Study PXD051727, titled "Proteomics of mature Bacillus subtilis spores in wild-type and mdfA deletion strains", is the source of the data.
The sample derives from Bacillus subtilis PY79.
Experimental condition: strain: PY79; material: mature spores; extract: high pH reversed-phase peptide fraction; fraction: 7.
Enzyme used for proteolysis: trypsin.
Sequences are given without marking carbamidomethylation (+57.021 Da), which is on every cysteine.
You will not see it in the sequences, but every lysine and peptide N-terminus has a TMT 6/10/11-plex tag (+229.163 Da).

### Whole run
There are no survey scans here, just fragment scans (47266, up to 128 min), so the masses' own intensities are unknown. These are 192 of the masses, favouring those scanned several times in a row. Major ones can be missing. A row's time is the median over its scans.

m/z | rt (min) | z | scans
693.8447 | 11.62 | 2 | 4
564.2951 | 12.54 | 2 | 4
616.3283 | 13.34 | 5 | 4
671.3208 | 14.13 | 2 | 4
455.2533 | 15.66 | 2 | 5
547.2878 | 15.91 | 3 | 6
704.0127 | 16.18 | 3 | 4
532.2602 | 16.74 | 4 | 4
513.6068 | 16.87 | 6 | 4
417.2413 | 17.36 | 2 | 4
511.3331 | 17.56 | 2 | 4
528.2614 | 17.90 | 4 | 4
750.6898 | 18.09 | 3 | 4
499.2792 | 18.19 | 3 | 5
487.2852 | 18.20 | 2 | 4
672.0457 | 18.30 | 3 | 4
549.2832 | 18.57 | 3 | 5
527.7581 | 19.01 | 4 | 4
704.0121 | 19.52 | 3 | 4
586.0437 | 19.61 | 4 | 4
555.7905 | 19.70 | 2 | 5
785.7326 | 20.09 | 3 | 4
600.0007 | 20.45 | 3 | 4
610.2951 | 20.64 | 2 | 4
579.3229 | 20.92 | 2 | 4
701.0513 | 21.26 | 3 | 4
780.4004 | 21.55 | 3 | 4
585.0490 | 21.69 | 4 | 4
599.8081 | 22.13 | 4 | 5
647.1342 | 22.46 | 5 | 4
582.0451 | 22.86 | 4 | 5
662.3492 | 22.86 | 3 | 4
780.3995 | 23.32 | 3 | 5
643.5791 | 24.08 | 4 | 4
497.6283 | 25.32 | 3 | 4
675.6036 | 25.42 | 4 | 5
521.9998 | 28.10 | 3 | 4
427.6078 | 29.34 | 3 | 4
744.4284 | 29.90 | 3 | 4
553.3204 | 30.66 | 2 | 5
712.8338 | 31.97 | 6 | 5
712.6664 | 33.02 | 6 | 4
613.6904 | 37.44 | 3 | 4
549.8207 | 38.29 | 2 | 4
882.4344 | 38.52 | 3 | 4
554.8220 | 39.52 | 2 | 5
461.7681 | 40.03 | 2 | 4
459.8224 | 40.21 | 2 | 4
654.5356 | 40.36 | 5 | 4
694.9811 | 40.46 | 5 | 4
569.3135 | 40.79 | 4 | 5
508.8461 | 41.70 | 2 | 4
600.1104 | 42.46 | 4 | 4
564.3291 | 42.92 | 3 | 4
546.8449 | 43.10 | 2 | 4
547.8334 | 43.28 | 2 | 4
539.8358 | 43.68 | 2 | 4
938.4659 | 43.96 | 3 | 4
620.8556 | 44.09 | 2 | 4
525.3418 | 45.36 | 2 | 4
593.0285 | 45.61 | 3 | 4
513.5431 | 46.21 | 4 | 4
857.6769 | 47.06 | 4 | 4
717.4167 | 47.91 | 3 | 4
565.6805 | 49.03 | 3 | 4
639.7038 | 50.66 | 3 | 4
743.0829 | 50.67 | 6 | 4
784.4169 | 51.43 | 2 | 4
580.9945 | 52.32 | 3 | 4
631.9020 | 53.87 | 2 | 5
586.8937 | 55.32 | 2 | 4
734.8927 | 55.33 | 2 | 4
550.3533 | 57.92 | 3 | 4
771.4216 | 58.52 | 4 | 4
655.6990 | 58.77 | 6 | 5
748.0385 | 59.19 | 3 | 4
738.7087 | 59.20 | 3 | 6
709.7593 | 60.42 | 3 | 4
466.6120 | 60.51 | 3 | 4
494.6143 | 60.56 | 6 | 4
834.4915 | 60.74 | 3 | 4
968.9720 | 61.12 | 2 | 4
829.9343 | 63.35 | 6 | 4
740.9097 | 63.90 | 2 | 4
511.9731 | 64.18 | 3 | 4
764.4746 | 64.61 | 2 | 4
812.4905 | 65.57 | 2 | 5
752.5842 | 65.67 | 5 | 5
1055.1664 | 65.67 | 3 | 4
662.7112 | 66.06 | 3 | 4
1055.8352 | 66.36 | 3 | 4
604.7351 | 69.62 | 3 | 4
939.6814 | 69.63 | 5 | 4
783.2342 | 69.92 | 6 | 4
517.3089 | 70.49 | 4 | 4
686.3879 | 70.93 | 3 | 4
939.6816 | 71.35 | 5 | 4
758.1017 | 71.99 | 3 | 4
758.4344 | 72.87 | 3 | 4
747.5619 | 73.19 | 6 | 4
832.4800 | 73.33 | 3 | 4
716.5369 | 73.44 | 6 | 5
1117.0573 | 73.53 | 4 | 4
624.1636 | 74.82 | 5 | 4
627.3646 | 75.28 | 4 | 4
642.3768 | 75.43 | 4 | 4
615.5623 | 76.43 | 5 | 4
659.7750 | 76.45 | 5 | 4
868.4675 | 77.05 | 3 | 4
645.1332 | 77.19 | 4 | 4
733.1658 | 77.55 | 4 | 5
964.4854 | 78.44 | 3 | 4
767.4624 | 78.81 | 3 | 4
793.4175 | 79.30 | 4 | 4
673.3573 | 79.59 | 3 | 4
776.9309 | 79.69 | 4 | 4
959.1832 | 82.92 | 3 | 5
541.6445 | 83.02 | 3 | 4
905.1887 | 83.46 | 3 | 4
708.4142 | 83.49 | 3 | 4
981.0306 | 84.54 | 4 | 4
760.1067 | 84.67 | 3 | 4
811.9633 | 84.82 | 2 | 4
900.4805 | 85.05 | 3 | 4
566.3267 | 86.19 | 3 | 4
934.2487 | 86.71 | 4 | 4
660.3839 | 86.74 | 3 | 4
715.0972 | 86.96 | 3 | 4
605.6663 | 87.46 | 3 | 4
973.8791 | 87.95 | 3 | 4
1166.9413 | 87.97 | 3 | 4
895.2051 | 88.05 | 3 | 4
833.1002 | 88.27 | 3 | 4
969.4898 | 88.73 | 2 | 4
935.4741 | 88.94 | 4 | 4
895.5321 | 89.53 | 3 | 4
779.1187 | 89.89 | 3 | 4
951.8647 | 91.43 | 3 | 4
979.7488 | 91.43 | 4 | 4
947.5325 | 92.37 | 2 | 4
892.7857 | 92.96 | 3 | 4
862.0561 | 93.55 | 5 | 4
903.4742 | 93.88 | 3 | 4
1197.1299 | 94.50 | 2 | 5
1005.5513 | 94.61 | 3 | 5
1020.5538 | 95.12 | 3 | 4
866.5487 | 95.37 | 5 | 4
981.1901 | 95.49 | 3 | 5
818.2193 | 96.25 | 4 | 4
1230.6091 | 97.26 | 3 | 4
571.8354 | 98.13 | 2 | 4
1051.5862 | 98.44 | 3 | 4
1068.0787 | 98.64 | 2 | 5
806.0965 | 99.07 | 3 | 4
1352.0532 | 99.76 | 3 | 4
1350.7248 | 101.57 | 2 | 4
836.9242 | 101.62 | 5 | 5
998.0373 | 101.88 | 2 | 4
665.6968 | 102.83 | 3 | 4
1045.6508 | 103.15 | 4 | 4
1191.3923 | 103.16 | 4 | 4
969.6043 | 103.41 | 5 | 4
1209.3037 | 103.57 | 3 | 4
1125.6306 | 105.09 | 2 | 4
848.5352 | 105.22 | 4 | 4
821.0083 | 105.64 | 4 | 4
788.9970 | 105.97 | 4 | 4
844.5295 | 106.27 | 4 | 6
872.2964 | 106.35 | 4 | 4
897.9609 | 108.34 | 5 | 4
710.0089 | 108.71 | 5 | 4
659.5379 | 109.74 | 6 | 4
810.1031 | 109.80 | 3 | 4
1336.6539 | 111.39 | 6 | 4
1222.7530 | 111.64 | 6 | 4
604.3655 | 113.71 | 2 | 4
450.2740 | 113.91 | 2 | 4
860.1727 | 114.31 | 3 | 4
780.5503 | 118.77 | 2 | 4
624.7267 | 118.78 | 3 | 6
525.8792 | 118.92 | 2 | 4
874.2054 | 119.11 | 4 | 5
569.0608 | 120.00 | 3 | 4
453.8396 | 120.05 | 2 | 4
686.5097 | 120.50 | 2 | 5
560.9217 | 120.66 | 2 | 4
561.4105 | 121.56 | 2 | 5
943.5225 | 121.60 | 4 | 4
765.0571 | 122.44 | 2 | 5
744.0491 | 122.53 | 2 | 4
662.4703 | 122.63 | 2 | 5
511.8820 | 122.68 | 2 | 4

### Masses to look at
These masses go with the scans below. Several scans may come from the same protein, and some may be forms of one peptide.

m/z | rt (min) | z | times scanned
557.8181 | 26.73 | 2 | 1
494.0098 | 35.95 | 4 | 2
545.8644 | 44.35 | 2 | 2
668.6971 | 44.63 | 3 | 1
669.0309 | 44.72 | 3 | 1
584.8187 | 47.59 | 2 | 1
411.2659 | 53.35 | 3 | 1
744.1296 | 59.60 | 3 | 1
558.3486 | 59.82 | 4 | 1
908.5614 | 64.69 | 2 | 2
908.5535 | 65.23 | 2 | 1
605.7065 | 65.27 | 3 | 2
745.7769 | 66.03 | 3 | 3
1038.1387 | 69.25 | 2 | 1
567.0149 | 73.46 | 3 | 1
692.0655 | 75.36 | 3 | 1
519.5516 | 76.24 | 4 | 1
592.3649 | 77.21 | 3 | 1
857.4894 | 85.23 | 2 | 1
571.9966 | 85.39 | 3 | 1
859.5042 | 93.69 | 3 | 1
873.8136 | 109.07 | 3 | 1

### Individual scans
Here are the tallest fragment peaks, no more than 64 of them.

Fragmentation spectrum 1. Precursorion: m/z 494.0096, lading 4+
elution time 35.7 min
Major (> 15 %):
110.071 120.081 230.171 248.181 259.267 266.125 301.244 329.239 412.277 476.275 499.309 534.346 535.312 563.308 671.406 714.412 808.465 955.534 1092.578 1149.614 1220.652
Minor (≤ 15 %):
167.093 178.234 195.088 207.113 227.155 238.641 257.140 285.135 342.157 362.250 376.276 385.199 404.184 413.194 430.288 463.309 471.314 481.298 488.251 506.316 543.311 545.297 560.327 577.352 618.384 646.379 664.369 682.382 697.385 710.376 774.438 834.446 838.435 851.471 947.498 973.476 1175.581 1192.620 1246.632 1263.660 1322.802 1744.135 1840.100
Top hit: not identified

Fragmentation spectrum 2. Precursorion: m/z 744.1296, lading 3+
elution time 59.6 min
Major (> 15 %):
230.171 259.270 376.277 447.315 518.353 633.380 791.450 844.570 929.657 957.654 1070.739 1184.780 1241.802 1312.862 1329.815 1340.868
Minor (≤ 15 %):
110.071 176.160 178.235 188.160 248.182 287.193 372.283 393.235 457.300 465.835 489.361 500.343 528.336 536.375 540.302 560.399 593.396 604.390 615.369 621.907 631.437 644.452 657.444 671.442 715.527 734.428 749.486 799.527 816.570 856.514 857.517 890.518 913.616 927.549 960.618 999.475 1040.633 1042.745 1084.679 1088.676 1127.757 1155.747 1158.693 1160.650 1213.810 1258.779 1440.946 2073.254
Top hit: GKVTIIGGGVVGTN(+0.98)AAK
Confidence: almost certain, 99%
Runners-up: n/a
Source protein: Alanine dehydrogenase (ald, Q08352)
Marked peaks:
m/z 230.171: cleaved tag
m/z 287.193: b1
m/z 376.277: y1
m/z 447.315: y2
m/z 500.343: y3-H2O
m/z 518.353: y3
m/z 615.369: y4-H2O
m/z 633.380: y4
m/z 644.452: b2
m/z 715.527: a3
m/z 734.428: y5
m/z 791.450: y6
m/z 816.570: a4
m/z 844.570: b4
m/z 890.518: y7
m/z 929.657: a5
m/z 957.654: b5
m/z 1042.745: a6
m/z 1070.739: b6
m/z 1127.757: b7
m/z 1160.650: y11
m/z 1184.780: b8
m/z 1213.810: a9
m/z 1241.802: b9
m/z 1340.868: b10

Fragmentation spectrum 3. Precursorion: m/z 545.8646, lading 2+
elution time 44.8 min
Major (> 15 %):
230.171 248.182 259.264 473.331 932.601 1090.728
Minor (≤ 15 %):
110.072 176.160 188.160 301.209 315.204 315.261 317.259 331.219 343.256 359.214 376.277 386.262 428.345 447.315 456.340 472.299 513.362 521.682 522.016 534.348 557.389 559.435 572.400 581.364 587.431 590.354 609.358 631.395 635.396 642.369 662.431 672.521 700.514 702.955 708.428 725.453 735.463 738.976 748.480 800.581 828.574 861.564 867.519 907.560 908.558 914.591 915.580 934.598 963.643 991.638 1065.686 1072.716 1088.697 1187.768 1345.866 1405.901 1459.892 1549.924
Top hit: no confident match

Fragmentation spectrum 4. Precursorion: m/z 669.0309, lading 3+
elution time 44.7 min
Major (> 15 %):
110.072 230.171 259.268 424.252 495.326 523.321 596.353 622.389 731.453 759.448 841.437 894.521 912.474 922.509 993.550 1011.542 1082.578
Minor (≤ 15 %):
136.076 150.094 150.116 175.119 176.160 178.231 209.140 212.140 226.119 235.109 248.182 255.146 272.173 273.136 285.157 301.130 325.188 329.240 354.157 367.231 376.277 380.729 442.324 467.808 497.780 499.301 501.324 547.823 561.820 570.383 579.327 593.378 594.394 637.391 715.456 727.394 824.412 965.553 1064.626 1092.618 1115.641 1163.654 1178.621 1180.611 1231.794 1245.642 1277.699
Top hit: HGVVHYAVANMPGAVPR picked at isotope +1
Confidence: almost certain, 99%
Runners-up: n/a
Source protein: Alanine dehydrogenase (ald, Q08352)
Marked peaks:
m/z 110.072: H immonium
m/z 136.076: Y immonium
m/z 175.119: y1
m/z 226.119: internal PGA
m/z 230.171: cleaved tag
m/z 235.109: internal YA
m/z 255.146: y2-NH3
m/z 272.173: y2
m/z 273.136: internal HY-CO
m/z 285.157: internal VAN
m/z 301.130: internal HY
m/z 325.188: internal PGAV
m/z 367.231: b1
m/z 424.252: b2
m/z 495.326: a3
m/z 499.301: y5
m/z 523.321: b3
m/z 579.327: y6-NH3
m/z 594.394: a4
m/z 596.353: y6
m/z 622.389: b4
m/z 727.394: y7
m/z 731.453: a5
m/z 759.448: b5
m/z 824.412: y8-NH3
m/z 841.437: y8
m/z 894.521: a6
m/z 912.474: y9
m/z 922.509: b6
m/z 965.553: a7
m/z 993.550: b7
m/z 1011.542: y10
m/z 1064.626: a8
m/z 1082.578: y11
m/z 1092.618: b8
m/z 1163.654: b9
m/z 1245.642: y12
m/z 1277.699: b10

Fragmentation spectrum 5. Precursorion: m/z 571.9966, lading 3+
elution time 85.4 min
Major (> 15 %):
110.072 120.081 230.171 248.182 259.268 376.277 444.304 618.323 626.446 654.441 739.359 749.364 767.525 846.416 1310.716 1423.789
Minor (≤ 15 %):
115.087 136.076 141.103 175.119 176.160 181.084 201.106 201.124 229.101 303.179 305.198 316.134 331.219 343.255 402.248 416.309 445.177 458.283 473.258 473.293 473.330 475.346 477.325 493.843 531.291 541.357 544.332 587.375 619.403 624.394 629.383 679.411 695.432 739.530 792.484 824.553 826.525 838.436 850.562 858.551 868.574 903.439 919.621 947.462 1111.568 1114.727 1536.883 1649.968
Top hit: TLPLLTPMSEVAGR
Confidence: almost certain, 99%
Runners-up: n/a
Source protein: Alanine dehydrogenase (ald, Q08352)
Marked peaks:
m/z 175.119: y1
m/z 201.106: internal PM-CO
m/z 229.101: internal PM
m/z 230.171: cleaved tag
m/z 303.179: y3
m/z 316.134: internal PMS
m/z 331.219: b1
m/z 402.248: y4
m/z 416.309: a2
m/z 444.304: b2
m/z 445.177: internal PMSE
m/z 531.291: y5
m/z 541.357: b3
m/z 618.323: y6
m/z 626.446: a4
m/z 654.441: b4
m/z 739.530: a5
m/z 749.364: y7
m/z 767.525: b5
m/z 846.416: y8
m/z 850.562: b6-H2O
m/z 868.574: b6
m/z 947.462: y9

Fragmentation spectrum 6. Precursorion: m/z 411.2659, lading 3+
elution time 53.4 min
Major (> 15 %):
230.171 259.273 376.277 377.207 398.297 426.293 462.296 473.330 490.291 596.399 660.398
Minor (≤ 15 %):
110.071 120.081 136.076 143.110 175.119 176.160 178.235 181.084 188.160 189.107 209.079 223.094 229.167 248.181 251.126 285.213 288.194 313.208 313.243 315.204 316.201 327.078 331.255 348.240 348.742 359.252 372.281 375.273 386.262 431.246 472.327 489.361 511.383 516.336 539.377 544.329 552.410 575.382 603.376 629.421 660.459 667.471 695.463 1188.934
Top hit: M(+15.99)IIGVPK
Confidence: almost certain, 99%
Runners-up: n/a
Source protein: Alanine dehydrogenase (ald, Q08352)
Marked peaks:
m/z 230.171: cleaved tag
m/z 359.252: y1-NH3
m/z 376.277: y1
m/z 377.207: b1
m/z 426.293: b2-CH4SO
m/z 462.296: a2
m/z 473.330: y2
m/z 490.291: b2
m/z 539.377: b3-CH4SO
m/z 575.382: a3
m/z 596.399: b4-CH4SO
m/z 603.376: b3
m/z 629.421: y4
m/z 660.398: b4
m/z 695.463: b5-CH4SO

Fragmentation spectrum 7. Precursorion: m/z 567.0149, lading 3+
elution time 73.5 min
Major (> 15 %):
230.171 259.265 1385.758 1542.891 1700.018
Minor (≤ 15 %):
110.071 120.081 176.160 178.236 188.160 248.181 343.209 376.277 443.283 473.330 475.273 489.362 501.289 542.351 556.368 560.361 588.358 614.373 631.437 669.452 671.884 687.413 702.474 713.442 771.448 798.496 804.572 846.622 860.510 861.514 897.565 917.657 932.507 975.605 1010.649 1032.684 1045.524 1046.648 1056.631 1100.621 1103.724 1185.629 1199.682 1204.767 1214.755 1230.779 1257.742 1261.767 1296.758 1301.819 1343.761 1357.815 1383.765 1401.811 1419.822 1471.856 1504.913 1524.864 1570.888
Top hit: GVDIVFHAAALK
Confidence: highly likely, 90%
Runners-up: n/a
Source protein: Nucleoside-diphosphate sugar epimerase/dehydratase (QL281_01205, A0AAQ3IJP7)
Marked peaks:
m/z 110.071: H immonium
m/z 120.081: F immonium
m/z 230.171: cleaved tag
m/z 376.277: y1
m/z 489.362: y2
m/z 501.289: b3
m/z 614.373: b4
m/z 631.437: y4
m/z 702.474: y5
m/z 713.442: b5
m/z 860.510: b6
m/z 1296.758: y10-NH3

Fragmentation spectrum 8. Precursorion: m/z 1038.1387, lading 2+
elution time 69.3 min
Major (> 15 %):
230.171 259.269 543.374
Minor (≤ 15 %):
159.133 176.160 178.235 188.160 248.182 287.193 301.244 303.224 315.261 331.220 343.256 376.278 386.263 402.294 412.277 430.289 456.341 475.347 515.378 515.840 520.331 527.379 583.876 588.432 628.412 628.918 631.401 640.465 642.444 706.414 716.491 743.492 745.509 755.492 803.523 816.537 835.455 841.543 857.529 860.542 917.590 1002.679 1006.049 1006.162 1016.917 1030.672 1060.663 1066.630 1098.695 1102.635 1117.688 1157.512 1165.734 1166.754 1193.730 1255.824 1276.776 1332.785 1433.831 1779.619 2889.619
Top hit: TVLVTGGTGSIGSQIVK
Confidence: highly likely, 90%
Runners-up: n/a
Source protein: Nucleoside-diphosphate sugar epimerase/dehydratase (QL281_01205, A0AAQ3IJP7)
Marked peaks:
m/z 230.171: cleaved tag
m/z 303.224: a1
m/z 331.220: b1
m/z 376.278: y1
m/z 402.294: a2
m/z 412.277: b2-H2O
m/z 430.289: b2
m/z 475.347: y2
m/z 515.378: a3
m/z 543.374: b3
m/z 588.432: y3
m/z 642.444: b4
m/z 716.491: y4
m/z 743.492: b5
m/z 803.523: y5
m/z 857.529: b7
m/z 860.542: y6
m/z 1060.663: y8
m/z 1102.635: b10
m/z 1117.688: y9
m/z 1332.785: y12
m/z 1433.831: y13

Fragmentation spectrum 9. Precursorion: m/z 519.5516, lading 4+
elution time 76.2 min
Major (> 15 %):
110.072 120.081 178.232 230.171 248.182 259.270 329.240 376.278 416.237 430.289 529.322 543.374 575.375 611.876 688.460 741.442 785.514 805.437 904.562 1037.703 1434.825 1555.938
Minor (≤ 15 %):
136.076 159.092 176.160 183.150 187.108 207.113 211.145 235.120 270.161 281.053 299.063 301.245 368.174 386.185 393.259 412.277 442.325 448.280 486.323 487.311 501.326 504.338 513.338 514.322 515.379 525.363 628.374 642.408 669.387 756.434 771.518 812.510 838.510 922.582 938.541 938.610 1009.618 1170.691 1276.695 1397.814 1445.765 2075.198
Top hit: VTLM(+15.99)DVFTHPIAQK picked at isotope +1
Confidence: almost certain, 99%
Runners-up: n/a
Source protein: Putative phosphohydrolase YueE (yueE, O32098)
Marked peaks:
m/z 110.072: H immonium
m/z 120.081: F immonium
m/z 183.150: internal PI-CO
m/z 211.145: internal PI
m/z 230.171: cleaved tag
m/z 235.120: internal HP
m/z 301.245: a1
m/z 329.240: b1
m/z 368.174: internal FTH-H2O
m/z 376.278: y1
m/z 386.185: internal FTH
m/z 393.259: y5²⁺
m/z 412.277: b2-H2O
m/z 430.289: b2
m/z 486.323: y2-H2O
m/z 487.311: y2-NH3
m/z 504.338: y2
m/z 515.379: a3
m/z 525.363: b3-H2O
m/z 543.374: b3
m/z 575.375: y3
m/z 688.460: y4
m/z 741.442: b5-CH4SO
m/z 785.514: y5
m/z 805.437: b5
m/z 922.582: y6
m/z 1170.691: y8

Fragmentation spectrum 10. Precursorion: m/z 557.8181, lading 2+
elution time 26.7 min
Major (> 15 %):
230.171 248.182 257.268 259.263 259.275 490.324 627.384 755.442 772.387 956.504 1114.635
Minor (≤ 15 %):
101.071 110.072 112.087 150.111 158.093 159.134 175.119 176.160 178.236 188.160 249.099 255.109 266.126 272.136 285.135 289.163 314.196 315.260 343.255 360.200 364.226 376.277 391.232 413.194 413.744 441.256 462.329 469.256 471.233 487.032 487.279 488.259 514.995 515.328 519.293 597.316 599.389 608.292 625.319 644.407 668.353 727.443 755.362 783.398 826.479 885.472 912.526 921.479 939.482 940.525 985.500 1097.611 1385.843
Top hit: LFHQANR
Confidence: almost certain, 99%
Runners-up: n/a
Source protein: Nucleoside-diphosphate sugar epimerase/dehydratase (QL281_01205, A0AAQ3IJP7)
Marked peaks:
m/z 101.071: Q immonium
m/z 110.072: H immonium
m/z 112.087: R-NH3 immonium
m/z 158.093: y1-NH3
m/z 175.119: y1
m/z 230.171: cleaved tag
m/z 272.136: y2-NH3
m/z 289.163: y2
m/z 315.260: a1
m/z 343.255: b1
m/z 360.200: y3
m/z 413.194: internal FHQ
m/z 413.744: b5²⁺
m/z 462.329: a2
m/z 471.233: y4-NH3
m/z 488.259: y4
m/z 490.324: b2
m/z 599.389: a3
m/z 608.292: y5-NH3
m/z 625.319: y5
m/z 627.384: b3
m/z 727.443: a4
m/z 755.362: y6-NH3
m/z 755.442: b4
m/z 772.387: y6
m/z 826.479: b5
m/z 912.526: a6
m/z 940.525: b6
m/z 1114.635: precursor

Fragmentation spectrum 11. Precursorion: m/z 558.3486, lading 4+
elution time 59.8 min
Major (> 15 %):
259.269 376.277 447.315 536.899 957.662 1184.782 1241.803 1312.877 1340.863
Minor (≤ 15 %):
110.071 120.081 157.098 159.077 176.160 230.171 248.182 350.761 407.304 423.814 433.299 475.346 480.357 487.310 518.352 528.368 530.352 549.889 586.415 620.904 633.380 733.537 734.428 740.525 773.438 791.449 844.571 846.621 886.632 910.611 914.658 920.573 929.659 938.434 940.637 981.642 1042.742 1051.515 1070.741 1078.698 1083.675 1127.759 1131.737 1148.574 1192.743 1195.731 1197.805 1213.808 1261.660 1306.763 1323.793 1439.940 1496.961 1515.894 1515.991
The same neutral mass as scan 2, at another charge and at about the same time. Shared peaks include scan 2's b9, b10, y1, y2, y3, y4, y5 and y6.
Top hit: GKVTIIGGGVVGTN(+0.98)AAK
Confidence: almost certain, 99%
Runners-up: n/a
Source protein: Alanine dehydrogenase (ald, Q08352)
Marked peaks:
m/z 157.098: internal GV
m/z 159.077: internal GT
m/z 230.171: cleaved tag
m/z 376.277: y1
m/z 447.315: y2
m/z 518.352: y3
m/z 633.380: y4
m/z 734.428: y5
m/z 773.438: y6-H2O
m/z 791.449: y6
m/z 844.571: b4
m/z 929.659: a5
m/z 957.662: b5
m/z 1042.742: a6
m/z 1070.741: b6
m/z 1127.759: b7
m/z 1184.782: b8
m/z 1213.808: a9
m/z 1241.803: b9
m/z 1312.877: a10
m/z 1340.863: b10
m/z 1439.940: b11
m/z 1496.961: b12

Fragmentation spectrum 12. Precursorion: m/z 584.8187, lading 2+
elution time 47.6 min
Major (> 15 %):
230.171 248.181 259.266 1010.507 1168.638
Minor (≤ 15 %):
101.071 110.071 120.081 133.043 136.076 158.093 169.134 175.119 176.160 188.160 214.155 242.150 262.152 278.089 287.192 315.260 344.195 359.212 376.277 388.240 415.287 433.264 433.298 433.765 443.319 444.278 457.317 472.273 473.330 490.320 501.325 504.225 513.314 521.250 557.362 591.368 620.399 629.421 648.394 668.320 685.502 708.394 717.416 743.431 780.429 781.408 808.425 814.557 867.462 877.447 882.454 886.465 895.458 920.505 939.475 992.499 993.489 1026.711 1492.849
Top hit: GTLFCSVR
Confidence: almost certain, 99%
Runners-up: n/a
Source protein: Nucleoside-diphosphate sugar epimerase/dehydratase (QL281_01205, A0AAQ3IJP7)
Marked peaks:
m/z 120.081: F immonium
m/z 133.043: C(cam) immonium
m/z 158.093: y1-NH3
m/z 175.119: y1
m/z 230.171: cleaved tag
m/z 287.192: b1
m/z 344.195: y3-NH3
m/z 388.240: b2
m/z 473.330: a3
m/z 501.325: b3
m/z 504.225: y4-NH3
m/z 521.250: y4
m/z 620.399: a4
m/z 648.394: b4
m/z 668.320: y5
m/z 780.429: a5
m/z 781.408: y6
m/z 808.425: b5
m/z 867.462: a6
m/z 877.447: b6-H2O
m/z 882.454: y7
m/z 895.458: b6
m/z 1168.638: precursor

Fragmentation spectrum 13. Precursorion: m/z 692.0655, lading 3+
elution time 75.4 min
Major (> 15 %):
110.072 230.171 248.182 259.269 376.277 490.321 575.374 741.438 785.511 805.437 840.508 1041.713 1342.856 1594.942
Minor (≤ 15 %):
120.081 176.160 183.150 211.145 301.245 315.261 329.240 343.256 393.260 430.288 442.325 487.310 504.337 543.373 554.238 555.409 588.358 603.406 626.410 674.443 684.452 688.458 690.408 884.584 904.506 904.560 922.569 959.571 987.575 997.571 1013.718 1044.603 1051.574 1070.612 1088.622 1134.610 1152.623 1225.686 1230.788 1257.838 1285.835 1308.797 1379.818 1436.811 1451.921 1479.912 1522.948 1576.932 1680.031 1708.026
Top hit: VTLM(+15.99)DVFTHPIAQK
Confidence: almost certain, 99%
Runners-up: n/a
Source protein: Putative phosphohydrolase YueE (yueE, O32098)
Marked peaks:
m/z 110.072: H immonium
m/z 120.081: F immonium
m/z 230.171: cleaved tag
m/z 301.245: a1
m/z 329.240: b1
m/z 376.277: y1
m/z 393.260: y5²⁺
m/z 430.288: b2
m/z 487.310: y2-NH3
m/z 504.337: y2
m/z 543.373: b3
m/z 575.374: y3
m/z 626.410: b4-CH4SO
m/z 688.458: y4
m/z 690.408: b4
m/z 741.438: b5-CH4SO
m/z 785.511: y5
m/z 805.437: b5
m/z 840.508: b6-CH4SO
m/z 904.506: b6
m/z 922.569: y6
m/z 987.575: b7-CH4SO
m/z 1051.574: b7
m/z 1088.622: b8-CH4SO
m/z 1134.610: b8-H2O
m/z 1152.623: b8
m/z 1225.686: b9-CH4SO

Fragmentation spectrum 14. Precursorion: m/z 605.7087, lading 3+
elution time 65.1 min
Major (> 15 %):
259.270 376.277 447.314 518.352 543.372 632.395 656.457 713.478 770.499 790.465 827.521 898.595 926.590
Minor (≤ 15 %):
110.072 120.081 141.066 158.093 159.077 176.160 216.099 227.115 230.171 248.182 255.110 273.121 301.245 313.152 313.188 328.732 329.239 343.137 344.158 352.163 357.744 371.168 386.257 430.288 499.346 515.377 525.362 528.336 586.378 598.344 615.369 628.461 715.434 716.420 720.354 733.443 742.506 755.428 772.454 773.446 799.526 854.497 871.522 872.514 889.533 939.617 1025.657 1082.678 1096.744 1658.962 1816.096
Relative to scan 11, the neutral mass is about 415.26 Da lighter. Recurring here: scan 11's y1, y2 and y3.
Top hit: VTIIGGGVVGTNAAK
Confidence: almost certain, 99%
Runners-up: n/a
Source protein: Alanine dehydrogenase (ald, Q08352)
Marked peaks:
m/z 141.066: internal GT-H2O
m/z 159.077: internal GT
m/z 216.099: internal TN
m/z 230.171: cleaved tag
m/z 255.110: internal GTN-H2O
m/z 273.121: internal GTN
m/z 301.245: a1
m/z 313.188: internal GGVV
m/z 329.239: b1
m/z 344.158: internal GTNA
m/z 376.277: y1
m/z 430.288: b2
m/z 447.314: y2
m/z 515.377: a3
m/z 518.352: y3
m/z 525.362: b3-H2O
m/z 543.372: b3
m/z 615.369: y4-NH3
m/z 628.461: a4
m/z 632.395: y4
m/z 656.457: b4
m/z 713.478: b5
m/z 715.434: y5-H2O
m/z 716.420: y5-NH3
m/z 733.443: y5
m/z 742.506: a6
m/z 770.499: b6
m/z 772.454: y6-H2O
m/z 790.465: y6
m/z 799.526: a7
m/z 827.521: b7
m/z 871.522: y7-H2O
m/z 872.514: y7-NH3
m/z 889.533: y7
m/z 898.595: a8
m/z 926.590: b8
m/z 1025.657: b9
m/z 1082.678: b10

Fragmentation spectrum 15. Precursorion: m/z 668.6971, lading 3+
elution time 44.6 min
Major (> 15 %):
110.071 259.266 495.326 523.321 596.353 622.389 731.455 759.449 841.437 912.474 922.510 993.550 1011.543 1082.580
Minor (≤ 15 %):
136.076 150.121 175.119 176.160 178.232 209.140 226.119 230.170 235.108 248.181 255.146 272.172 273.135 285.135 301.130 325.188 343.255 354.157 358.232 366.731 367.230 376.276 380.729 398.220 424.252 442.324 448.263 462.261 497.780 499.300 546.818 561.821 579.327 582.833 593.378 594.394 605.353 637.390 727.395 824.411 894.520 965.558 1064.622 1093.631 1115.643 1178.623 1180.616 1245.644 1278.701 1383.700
Top hit: HGVVHYAVANMPGAVPR
Confidence: almost certain, 99%
Runners-up: n/a
Source protein: Alanine dehydrogenase (ald, Q08352)
Marked peaks:
m/z 110.071: H immonium
m/z 136.076: Y immonium
m/z 175.119: y1
m/z 226.119: internal PGA
m/z 230.170: cleaved tag
m/z 235.108: internal YA
m/z 255.146: y2-NH3
m/z 272.172: y2
m/z 273.135: internal HY-CO
m/z 301.130: internal HY
m/z 325.188: internal PGAV
m/z 367.230: b1
m/z 424.252: b2
m/z 495.326: a3
m/z 499.300: y5
m/z 523.321: b3
m/z 546.818: b8²⁺
m/z 579.327: y6-NH3
m/z 594.394: a4
m/z 596.353: y6
m/z 622.389: b4
m/z 727.395: y7
m/z 731.455: a5
m/z 759.449: b5
m/z 824.411: y8-NH3
m/z 841.437: y8
m/z 894.520: a6
m/z 912.474: y9
m/z 922.510: b6
m/z 965.558: a7
m/z 993.550: b7
m/z 1011.543: y10
m/z 1082.580: y11
m/z 1245.644: y12

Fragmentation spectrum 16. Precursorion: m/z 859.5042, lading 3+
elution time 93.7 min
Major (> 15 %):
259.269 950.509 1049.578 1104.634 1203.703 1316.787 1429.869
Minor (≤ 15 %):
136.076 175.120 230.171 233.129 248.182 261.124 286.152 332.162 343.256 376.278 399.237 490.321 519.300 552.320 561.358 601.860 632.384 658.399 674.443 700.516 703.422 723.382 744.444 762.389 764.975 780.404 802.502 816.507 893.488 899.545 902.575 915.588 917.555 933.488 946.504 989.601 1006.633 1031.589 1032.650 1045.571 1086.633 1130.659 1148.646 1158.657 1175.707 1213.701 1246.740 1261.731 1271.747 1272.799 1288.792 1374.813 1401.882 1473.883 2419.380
Top hit: TSTIALTNVTVPYALQIANK
Confidence: highly likely, 90%
Runners-up: n/a
Source protein: Alanine dehydrogenase (ald, Q08352)
Marked peaks:
m/z 136.076: Y immonium
m/z 230.171: cleaved tag
m/z 376.278: y1
m/z 490.321: y2
m/z 519.300: b3
m/z 561.358: y3
m/z 632.384: b4
m/z 674.443: y4
m/z 703.422: b5
m/z 802.502: y5
m/z 816.507: b6
m/z 899.545: b7-H2O
m/z 915.588: y6
m/z 917.555: b7
m/z 1031.589: b8
m/z 1130.659: b9
m/z 1213.701: b10-H2O
m/z 1246.740: y9
Likely also present: IKSDSDVLLVVGIGGSYLGAR (3+, m/z 859.84): y1 175.120, b2 700.516, y7 723.382, y8 780.404, y9 893.488, b4 902.575, y10 950.509, b5 989.601, y11 1049.578, b6 1104.634, y12 1148.646, b7 1203.703, y13 1261.731, b8 1316.787, y14 1374.813, b9 1429.869, y15 1473.883

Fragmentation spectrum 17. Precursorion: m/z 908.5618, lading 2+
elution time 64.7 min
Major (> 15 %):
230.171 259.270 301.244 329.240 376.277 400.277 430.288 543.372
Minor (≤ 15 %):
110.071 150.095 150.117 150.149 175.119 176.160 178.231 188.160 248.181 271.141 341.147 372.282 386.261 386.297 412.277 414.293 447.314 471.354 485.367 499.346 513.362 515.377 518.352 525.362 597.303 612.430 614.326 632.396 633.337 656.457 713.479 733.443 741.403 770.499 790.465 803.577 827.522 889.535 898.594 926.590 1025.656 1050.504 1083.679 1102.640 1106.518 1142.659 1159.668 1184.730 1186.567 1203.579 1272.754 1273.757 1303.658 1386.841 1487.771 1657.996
Top hit: VTIIGGGVVGTNAAK picked at isotope +1
Confidence: almost certain, 99%
Runners-up: n/a
Source protein: Alanine dehydrogenase (ald, Q08352)
Marked peaks:
m/z 230.171: cleaved tag
m/z 271.141: internal GGGV
m/z 301.244: a1
m/z 329.240: b1
m/z 376.277: y1
m/z 412.277: b2-H2O
m/z 430.288: b2
m/z 447.314: y2
m/z 515.377: a3
m/z 518.352: y3
m/z 525.362: b3-H2O
m/z 543.372: b3
m/z 632.396: y4
m/z 656.457: b4
m/z 713.479: b5
m/z 733.443: y5
m/z 770.499: b6
m/z 790.465: y6
m/z 827.522: b7
m/z 889.535: y7
m/z 898.594: a8
m/z 926.590: b8
m/z 1025.656: b9
m/z 1102.640: y10
m/z 1159.668: y11
m/z 1272.754: y12
m/z 1273.757: y12 isotope

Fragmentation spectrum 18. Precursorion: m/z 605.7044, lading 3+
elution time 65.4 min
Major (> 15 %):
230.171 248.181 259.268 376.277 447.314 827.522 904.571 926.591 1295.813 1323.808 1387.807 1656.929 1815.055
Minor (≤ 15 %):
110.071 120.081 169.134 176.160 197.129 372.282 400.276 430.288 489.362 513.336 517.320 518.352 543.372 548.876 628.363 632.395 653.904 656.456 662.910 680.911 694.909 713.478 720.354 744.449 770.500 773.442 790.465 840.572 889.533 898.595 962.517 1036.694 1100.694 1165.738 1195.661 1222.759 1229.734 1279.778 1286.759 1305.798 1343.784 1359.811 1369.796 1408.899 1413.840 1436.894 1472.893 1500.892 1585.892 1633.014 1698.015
Same precursor as scan 14 and at about the same time. The peaks in common include that scan's b7, b8, y1, y2, y3, y4, y6 and y7.
Top hit: VTIIGGGVVGTNAAK
Confidence: highly likely, 90%
Runners-up: n/a
Source protein: Alanine dehydrogenase (ald, Q08352)
Marked peaks:
m/z 230.171: cleaved tag
m/z 376.277: y1
m/z 430.288: b2
m/z 447.314: y2
m/z 518.352: y3
m/z 543.372: b3
m/z 628.363: y12-NH3²⁺
m/z 632.395: y4
m/z 656.456: b4
m/z 713.478: b5
m/z 770.500: b6
m/z 773.442: y6-NH3
m/z 790.465: y6
m/z 827.522: b7
m/z 889.533: y7
m/z 898.595: a8
m/z 926.591: b8

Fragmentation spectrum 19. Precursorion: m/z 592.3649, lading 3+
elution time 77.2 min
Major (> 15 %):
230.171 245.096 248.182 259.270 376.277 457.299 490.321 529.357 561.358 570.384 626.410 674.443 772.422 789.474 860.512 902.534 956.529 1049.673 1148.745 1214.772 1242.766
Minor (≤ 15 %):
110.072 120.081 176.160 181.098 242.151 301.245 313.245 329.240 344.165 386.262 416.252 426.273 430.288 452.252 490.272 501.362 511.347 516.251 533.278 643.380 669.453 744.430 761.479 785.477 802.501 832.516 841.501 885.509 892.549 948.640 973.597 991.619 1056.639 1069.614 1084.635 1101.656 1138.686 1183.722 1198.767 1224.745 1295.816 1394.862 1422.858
Compared with scan 16, this peptide measures about 801.42 Da lighter. Recurring here: that scan's y1, y2, y3, y4 and y5. Shifted by that mass: scan 16's b9 to 329.240 (b1 here).
Top hit: VTVPYALQIANK
Confidence: almost certain, 99%
Runners-up: n/a
Source protein: Alanine dehydrogenase (ald, Q08352)
Marked peaks:
m/z 230.171: cleaved tag
m/z 301.245: a1
m/z 329.240: b1
m/z 376.277: y1
m/z 416.252: y9³⁺
m/z 426.273: internal ALQI
m/z 430.288: b2
m/z 490.321: y2
m/z 501.362: a3
m/z 511.347: b3-H2O
m/z 529.357: b3
m/z 561.358: y3
m/z 626.410: b4
m/z 674.443: y4
m/z 761.479: a5
m/z 785.477: y5-NH3
m/z 789.474: b5
m/z 802.501: y5
m/z 832.516: a6
m/z 860.512: b6
m/z 973.597: b7
m/z 1084.635: b8-NH3
m/z 1101.656: b8

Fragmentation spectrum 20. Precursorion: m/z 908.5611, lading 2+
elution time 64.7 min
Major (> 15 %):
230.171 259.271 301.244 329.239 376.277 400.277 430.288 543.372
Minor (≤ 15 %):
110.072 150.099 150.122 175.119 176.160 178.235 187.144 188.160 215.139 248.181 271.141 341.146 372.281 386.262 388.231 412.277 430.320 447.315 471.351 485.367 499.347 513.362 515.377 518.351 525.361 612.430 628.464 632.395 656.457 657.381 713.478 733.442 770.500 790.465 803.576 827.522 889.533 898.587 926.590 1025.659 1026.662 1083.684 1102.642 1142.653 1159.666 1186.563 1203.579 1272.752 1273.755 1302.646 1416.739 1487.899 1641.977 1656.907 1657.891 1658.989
Top hit: VTIIGGGVVGTNAAK picked at isotope +1
Confidence: almost certain, 99%
Runners-up: n/a
Source protein: Alanine dehydrogenase (ald, Q08352)
Marked peaks:
m/z 187.144: internal TI-CO
m/z 215.139: internal TI
m/z 230.171: cleaved tag
m/z 271.141: internal GGGV
m/z 301.244: a1
m/z 329.239: b1
m/z 376.277: y1
m/z 412.277: b2-H2O
m/z 430.288: b2
m/z 447.315: y2
m/z 515.377: a3
m/z 518.351: y3
m/z 525.361: b3-H2O
m/z 543.372: b3
m/z 628.464: a4
m/z 632.395: y4
m/z 656.457: b4
m/z 713.478: b5
m/z 733.442: y5
m/z 770.500: b6
m/z 790.465: y6
m/z 827.522: b7
m/z 889.533: y7
m/z 926.590: b8
m/z 1025.659: b9
m/z 1026.662: b9 isotope
m/z 1102.642: y10
m/z 1159.666: y11
m/z 1272.752: y12
m/z 1273.755: y12 isotope

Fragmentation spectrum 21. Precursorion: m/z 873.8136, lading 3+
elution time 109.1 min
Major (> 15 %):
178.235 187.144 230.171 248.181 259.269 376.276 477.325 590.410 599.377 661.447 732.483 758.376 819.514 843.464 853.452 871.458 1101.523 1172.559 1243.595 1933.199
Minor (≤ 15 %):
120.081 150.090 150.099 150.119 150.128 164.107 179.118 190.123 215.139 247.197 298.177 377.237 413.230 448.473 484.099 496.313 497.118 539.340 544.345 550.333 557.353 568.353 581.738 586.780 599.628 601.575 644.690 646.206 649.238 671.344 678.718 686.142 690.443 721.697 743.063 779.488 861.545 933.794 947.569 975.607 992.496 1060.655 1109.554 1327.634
Top hit: FFM(+15.99)SIDDAATLTLQSAAITK picked at isotope +1
Confidence: almost certain, 99%
Runners-up: n/a
Source protein: Nucleoside-diphosphate sugar epimerase/dehydratase (QL281_01205, A0AAQ3IJP7)
Marked peaks:
m/z 120.081: F immonium
m/z 187.144: internal TL-CO
m/z 215.139: internal TL
m/z 230.171: cleaved tag
m/z 376.276: y1
m/z 377.237: b1
m/z 477.325: y2
m/z 496.313: a2
m/z 590.410: y3
m/z 661.447: y4
m/z 671.344: b3
m/z 732.483: y5
m/z 758.376: b4
m/z 819.514: y6
m/z 843.464: a5
m/z 853.452: b5-H2O
m/z 871.458: b5
m/z 947.569: y7
m/z 1060.655: y8
m/z 1101.523: b7
m/z 1172.559: b8
m/z 1243.595: b9

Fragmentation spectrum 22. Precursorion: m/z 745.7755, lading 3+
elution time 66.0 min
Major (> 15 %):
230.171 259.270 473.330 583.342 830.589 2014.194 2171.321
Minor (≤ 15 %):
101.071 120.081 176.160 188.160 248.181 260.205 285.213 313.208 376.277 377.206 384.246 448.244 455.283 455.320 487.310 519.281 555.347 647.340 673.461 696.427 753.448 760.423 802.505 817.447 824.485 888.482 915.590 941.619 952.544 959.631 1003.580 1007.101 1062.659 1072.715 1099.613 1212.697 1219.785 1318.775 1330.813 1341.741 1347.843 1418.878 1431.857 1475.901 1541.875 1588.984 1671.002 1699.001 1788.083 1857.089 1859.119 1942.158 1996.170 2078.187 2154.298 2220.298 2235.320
Top hit: M(+15.99)AAQIGAQFLEKPK
Confidence: almost certain, 99%
Runners-up: n/a
Source protein: Alanine dehydrogenase (ald, Q08352)
Marked peaks:
m/z 101.071: Q immonium
m/z 120.081: F immonium
m/z 230.171: cleaved tag
m/z 376.277: y1
m/z 377.206: b1
m/z 384.246: b2-CH4SO
m/z 448.244: b2
m/z 455.283: b3-CH4SO
m/z 455.320: y2-H2O
m/z 473.330: y2
m/z 519.281: b3
m/z 583.342: b4-CH4SO
m/z 647.340: b4
m/z 696.427: b5-CH4SO
m/z 753.448: b6-CH4SO
m/z 760.423: b5
m/z 817.447: b6
m/z 824.485: b7-CH4SO
m/z 830.589: y3
m/z 888.482: b7
m/z 941.619: y4-H2O
m/z 952.544: b8-CH4SO
m/z 959.631: y4
m/z 1072.715: y5
m/z 1099.613: b9-CH4SO
m/z 1212.697: b10-CH4SO
m/z 1219.785: y6
m/z 1330.813: y7-NH3
m/z 1341.741: b11-CH4SO
m/z 1347.843: y7
m/z 1418.878: y8
m/z 1475.901: y9
m/z 1588.984: y10
m/z 1699.001: b12-CH4SO
m/z 1788.083: y12
m/z 1859.119: y13
m/z 2235.320: precursor

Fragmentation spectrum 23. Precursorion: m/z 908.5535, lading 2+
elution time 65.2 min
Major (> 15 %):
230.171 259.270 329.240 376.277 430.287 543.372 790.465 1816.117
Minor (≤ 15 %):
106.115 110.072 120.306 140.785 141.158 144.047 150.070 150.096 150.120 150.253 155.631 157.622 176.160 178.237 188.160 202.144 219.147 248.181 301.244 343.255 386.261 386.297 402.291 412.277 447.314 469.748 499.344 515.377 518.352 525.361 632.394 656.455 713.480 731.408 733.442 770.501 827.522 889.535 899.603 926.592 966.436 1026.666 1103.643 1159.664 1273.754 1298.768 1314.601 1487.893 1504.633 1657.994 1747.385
Top hit: VTIIGGGVVGTNAAK picked at isotope +1
Confidence: highly likely, 90%
Runners-up: n/a
Source protein: Alanine dehydrogenase (ald, Q08352)
Marked peaks:
m/z 230.171: cleaved tag
m/z 301.244: a1
m/z 329.240: b1
m/z 376.277: y1
m/z 402.291: a2
m/z 412.277: b2-H2O
m/z 430.287: b2
m/z 447.314: y2
m/z 515.377: a3
m/z 518.352: y3
m/z 525.361: b3-H2O
m/z 543.372: b3
m/z 632.394: y4
m/z 656.455: b4
m/z 713.480: b5
m/z 733.442: y5
m/z 770.501: b6
m/z 790.465: y6
m/z 827.522: b7
m/z 889.535: y7
m/z 926.592: b8
m/z 1159.664: y11

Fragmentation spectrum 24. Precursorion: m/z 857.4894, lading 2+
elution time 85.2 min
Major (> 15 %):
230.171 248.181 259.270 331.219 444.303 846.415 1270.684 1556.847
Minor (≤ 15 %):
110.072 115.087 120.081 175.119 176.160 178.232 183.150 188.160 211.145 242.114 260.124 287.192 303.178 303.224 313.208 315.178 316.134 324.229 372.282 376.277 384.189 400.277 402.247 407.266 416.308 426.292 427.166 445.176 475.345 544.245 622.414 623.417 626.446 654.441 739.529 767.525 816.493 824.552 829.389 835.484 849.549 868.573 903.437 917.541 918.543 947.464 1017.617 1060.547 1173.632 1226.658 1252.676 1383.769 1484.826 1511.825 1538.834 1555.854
The same neutral mass as scan 5, at another charge and at about the same time. Shared peaks include that scan's b4, b5, b6, y1, y3, y4, y8 and y9.
Top hit: TLPLLTPMSEVAGR
Confidence: almost certain, 99%
Runners-up: n/a
Source protein: Alanine dehydrogenase (ald, Q08352)
Marked peaks:
m/z 175.119: y1
m/z 183.150: internal LP-CO
m/z 211.145: internal LP
m/z 230.171: cleaved tag
m/z 303.178: y3
m/z 303.224: a1
m/z 316.134: internal PMS
m/z 324.229: internal LPL
m/z 331.219: b1
m/z 402.247: y4
m/z 416.308: a2
m/z 426.292: b2-H2O
m/z 444.303: b2
m/z 445.176: internal PMSE
m/z 544.245: internal PMSEV
m/z 626.446: a4
m/z 654.441: b4
m/z 739.529: a5
m/z 767.525: b5
m/z 829.389: y8-NH3
m/z 846.415: y8
m/z 868.573: b6
m/z 947.464: y9
m/z 1060.547: y10
m/z 1173.632: y11
m/z 1252.676: y12-H2O
m/z 1270.684: y12
m/z 1383.769: y13

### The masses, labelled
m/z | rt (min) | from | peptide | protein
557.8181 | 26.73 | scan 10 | LFHQANR | Nucleoside-diphosphate sugar epimerase/dehydratase (A0AAQ3IJP7)
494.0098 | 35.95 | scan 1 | unlabelled | -
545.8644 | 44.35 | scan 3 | unlabelled | -
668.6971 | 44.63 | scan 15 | HGVVHYAVANMPGAVPR | ald
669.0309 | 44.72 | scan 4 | HGVVHYAVANMPGAVPR picked at isotope +1 | ald
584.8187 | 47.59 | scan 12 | GTLFCSVR | Nucleoside-diphosphate sugar epimerase/dehydratase (A0AAQ3IJP7)
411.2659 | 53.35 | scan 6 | M(+15.99)IIGVPK | ald
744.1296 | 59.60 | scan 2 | GKVTIIGGGVVGTN(+0.98)AAK | ald
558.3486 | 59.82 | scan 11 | GKVTIIGGGVVGTN(+0.98)AAK | ald
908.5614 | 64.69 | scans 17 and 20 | VTIIGGGVVGTNAAK picked at isotope +1 | ald
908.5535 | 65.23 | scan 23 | VTIIGGGVVGTNAAK picked at isotope +1 | ald
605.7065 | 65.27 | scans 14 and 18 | VTIIGGGVVGTNAAK | ald
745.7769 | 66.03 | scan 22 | M(+15.99)AAQIGAQFLEKPK | ald
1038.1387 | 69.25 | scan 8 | TVLVTGGTGSIGSQIVK | Nucleoside-diphosphate sugar epimerase/dehydratase (A0AAQ3IJP7)
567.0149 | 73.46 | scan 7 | GVDIVFHAAALK | Nucleoside-diphosphate sugar epimerase/dehydratase (A0AAQ3IJP7)
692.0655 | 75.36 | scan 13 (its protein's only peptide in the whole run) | VTLM(+15.99)DVFTHPIAQK | yueE (rests on one peptide)
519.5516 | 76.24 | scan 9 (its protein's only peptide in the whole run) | VTLM(+15.99)DVFTHPIAQK picked at isotope +1 | yueE (rests on one peptide)
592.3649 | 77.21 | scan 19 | VTVPYALQIANK | ald
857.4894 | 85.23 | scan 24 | TLPLLTPMSEVAGR | ald
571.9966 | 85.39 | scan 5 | TLPLLTPMSEVAGR | ald
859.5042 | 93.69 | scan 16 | TSTIALTNVTVPYALQIANK | ald
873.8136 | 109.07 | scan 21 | FFM(+15.99)SIDDAATLTLQSAAITK picked at isotope +1 | Nucleoside-diphosphate sugar epimerase/dehydratase (A0AAQ3IJP7)

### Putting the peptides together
- Scans 2, 4, 5, 6, 11, 14, 15, 16, 17, 18, 19, 20, 22, 23 and 24: 8 peptides of Alanine dehydrogenase (ald, Q08352). These scans cover residues 1-7, 124-151, 167-183 and 290-326 of its 378 residues.
- Scans 7, 8, 10, 12 and 21: 5 peptides of Nucleoside-diphosphate sugar epimerase/dehydratase (QL281_01205, A0AAQ3IJP7). These scans cover residues 17-33, 85-96, 156-162, 168-175 and 210-229 of its 341 residues.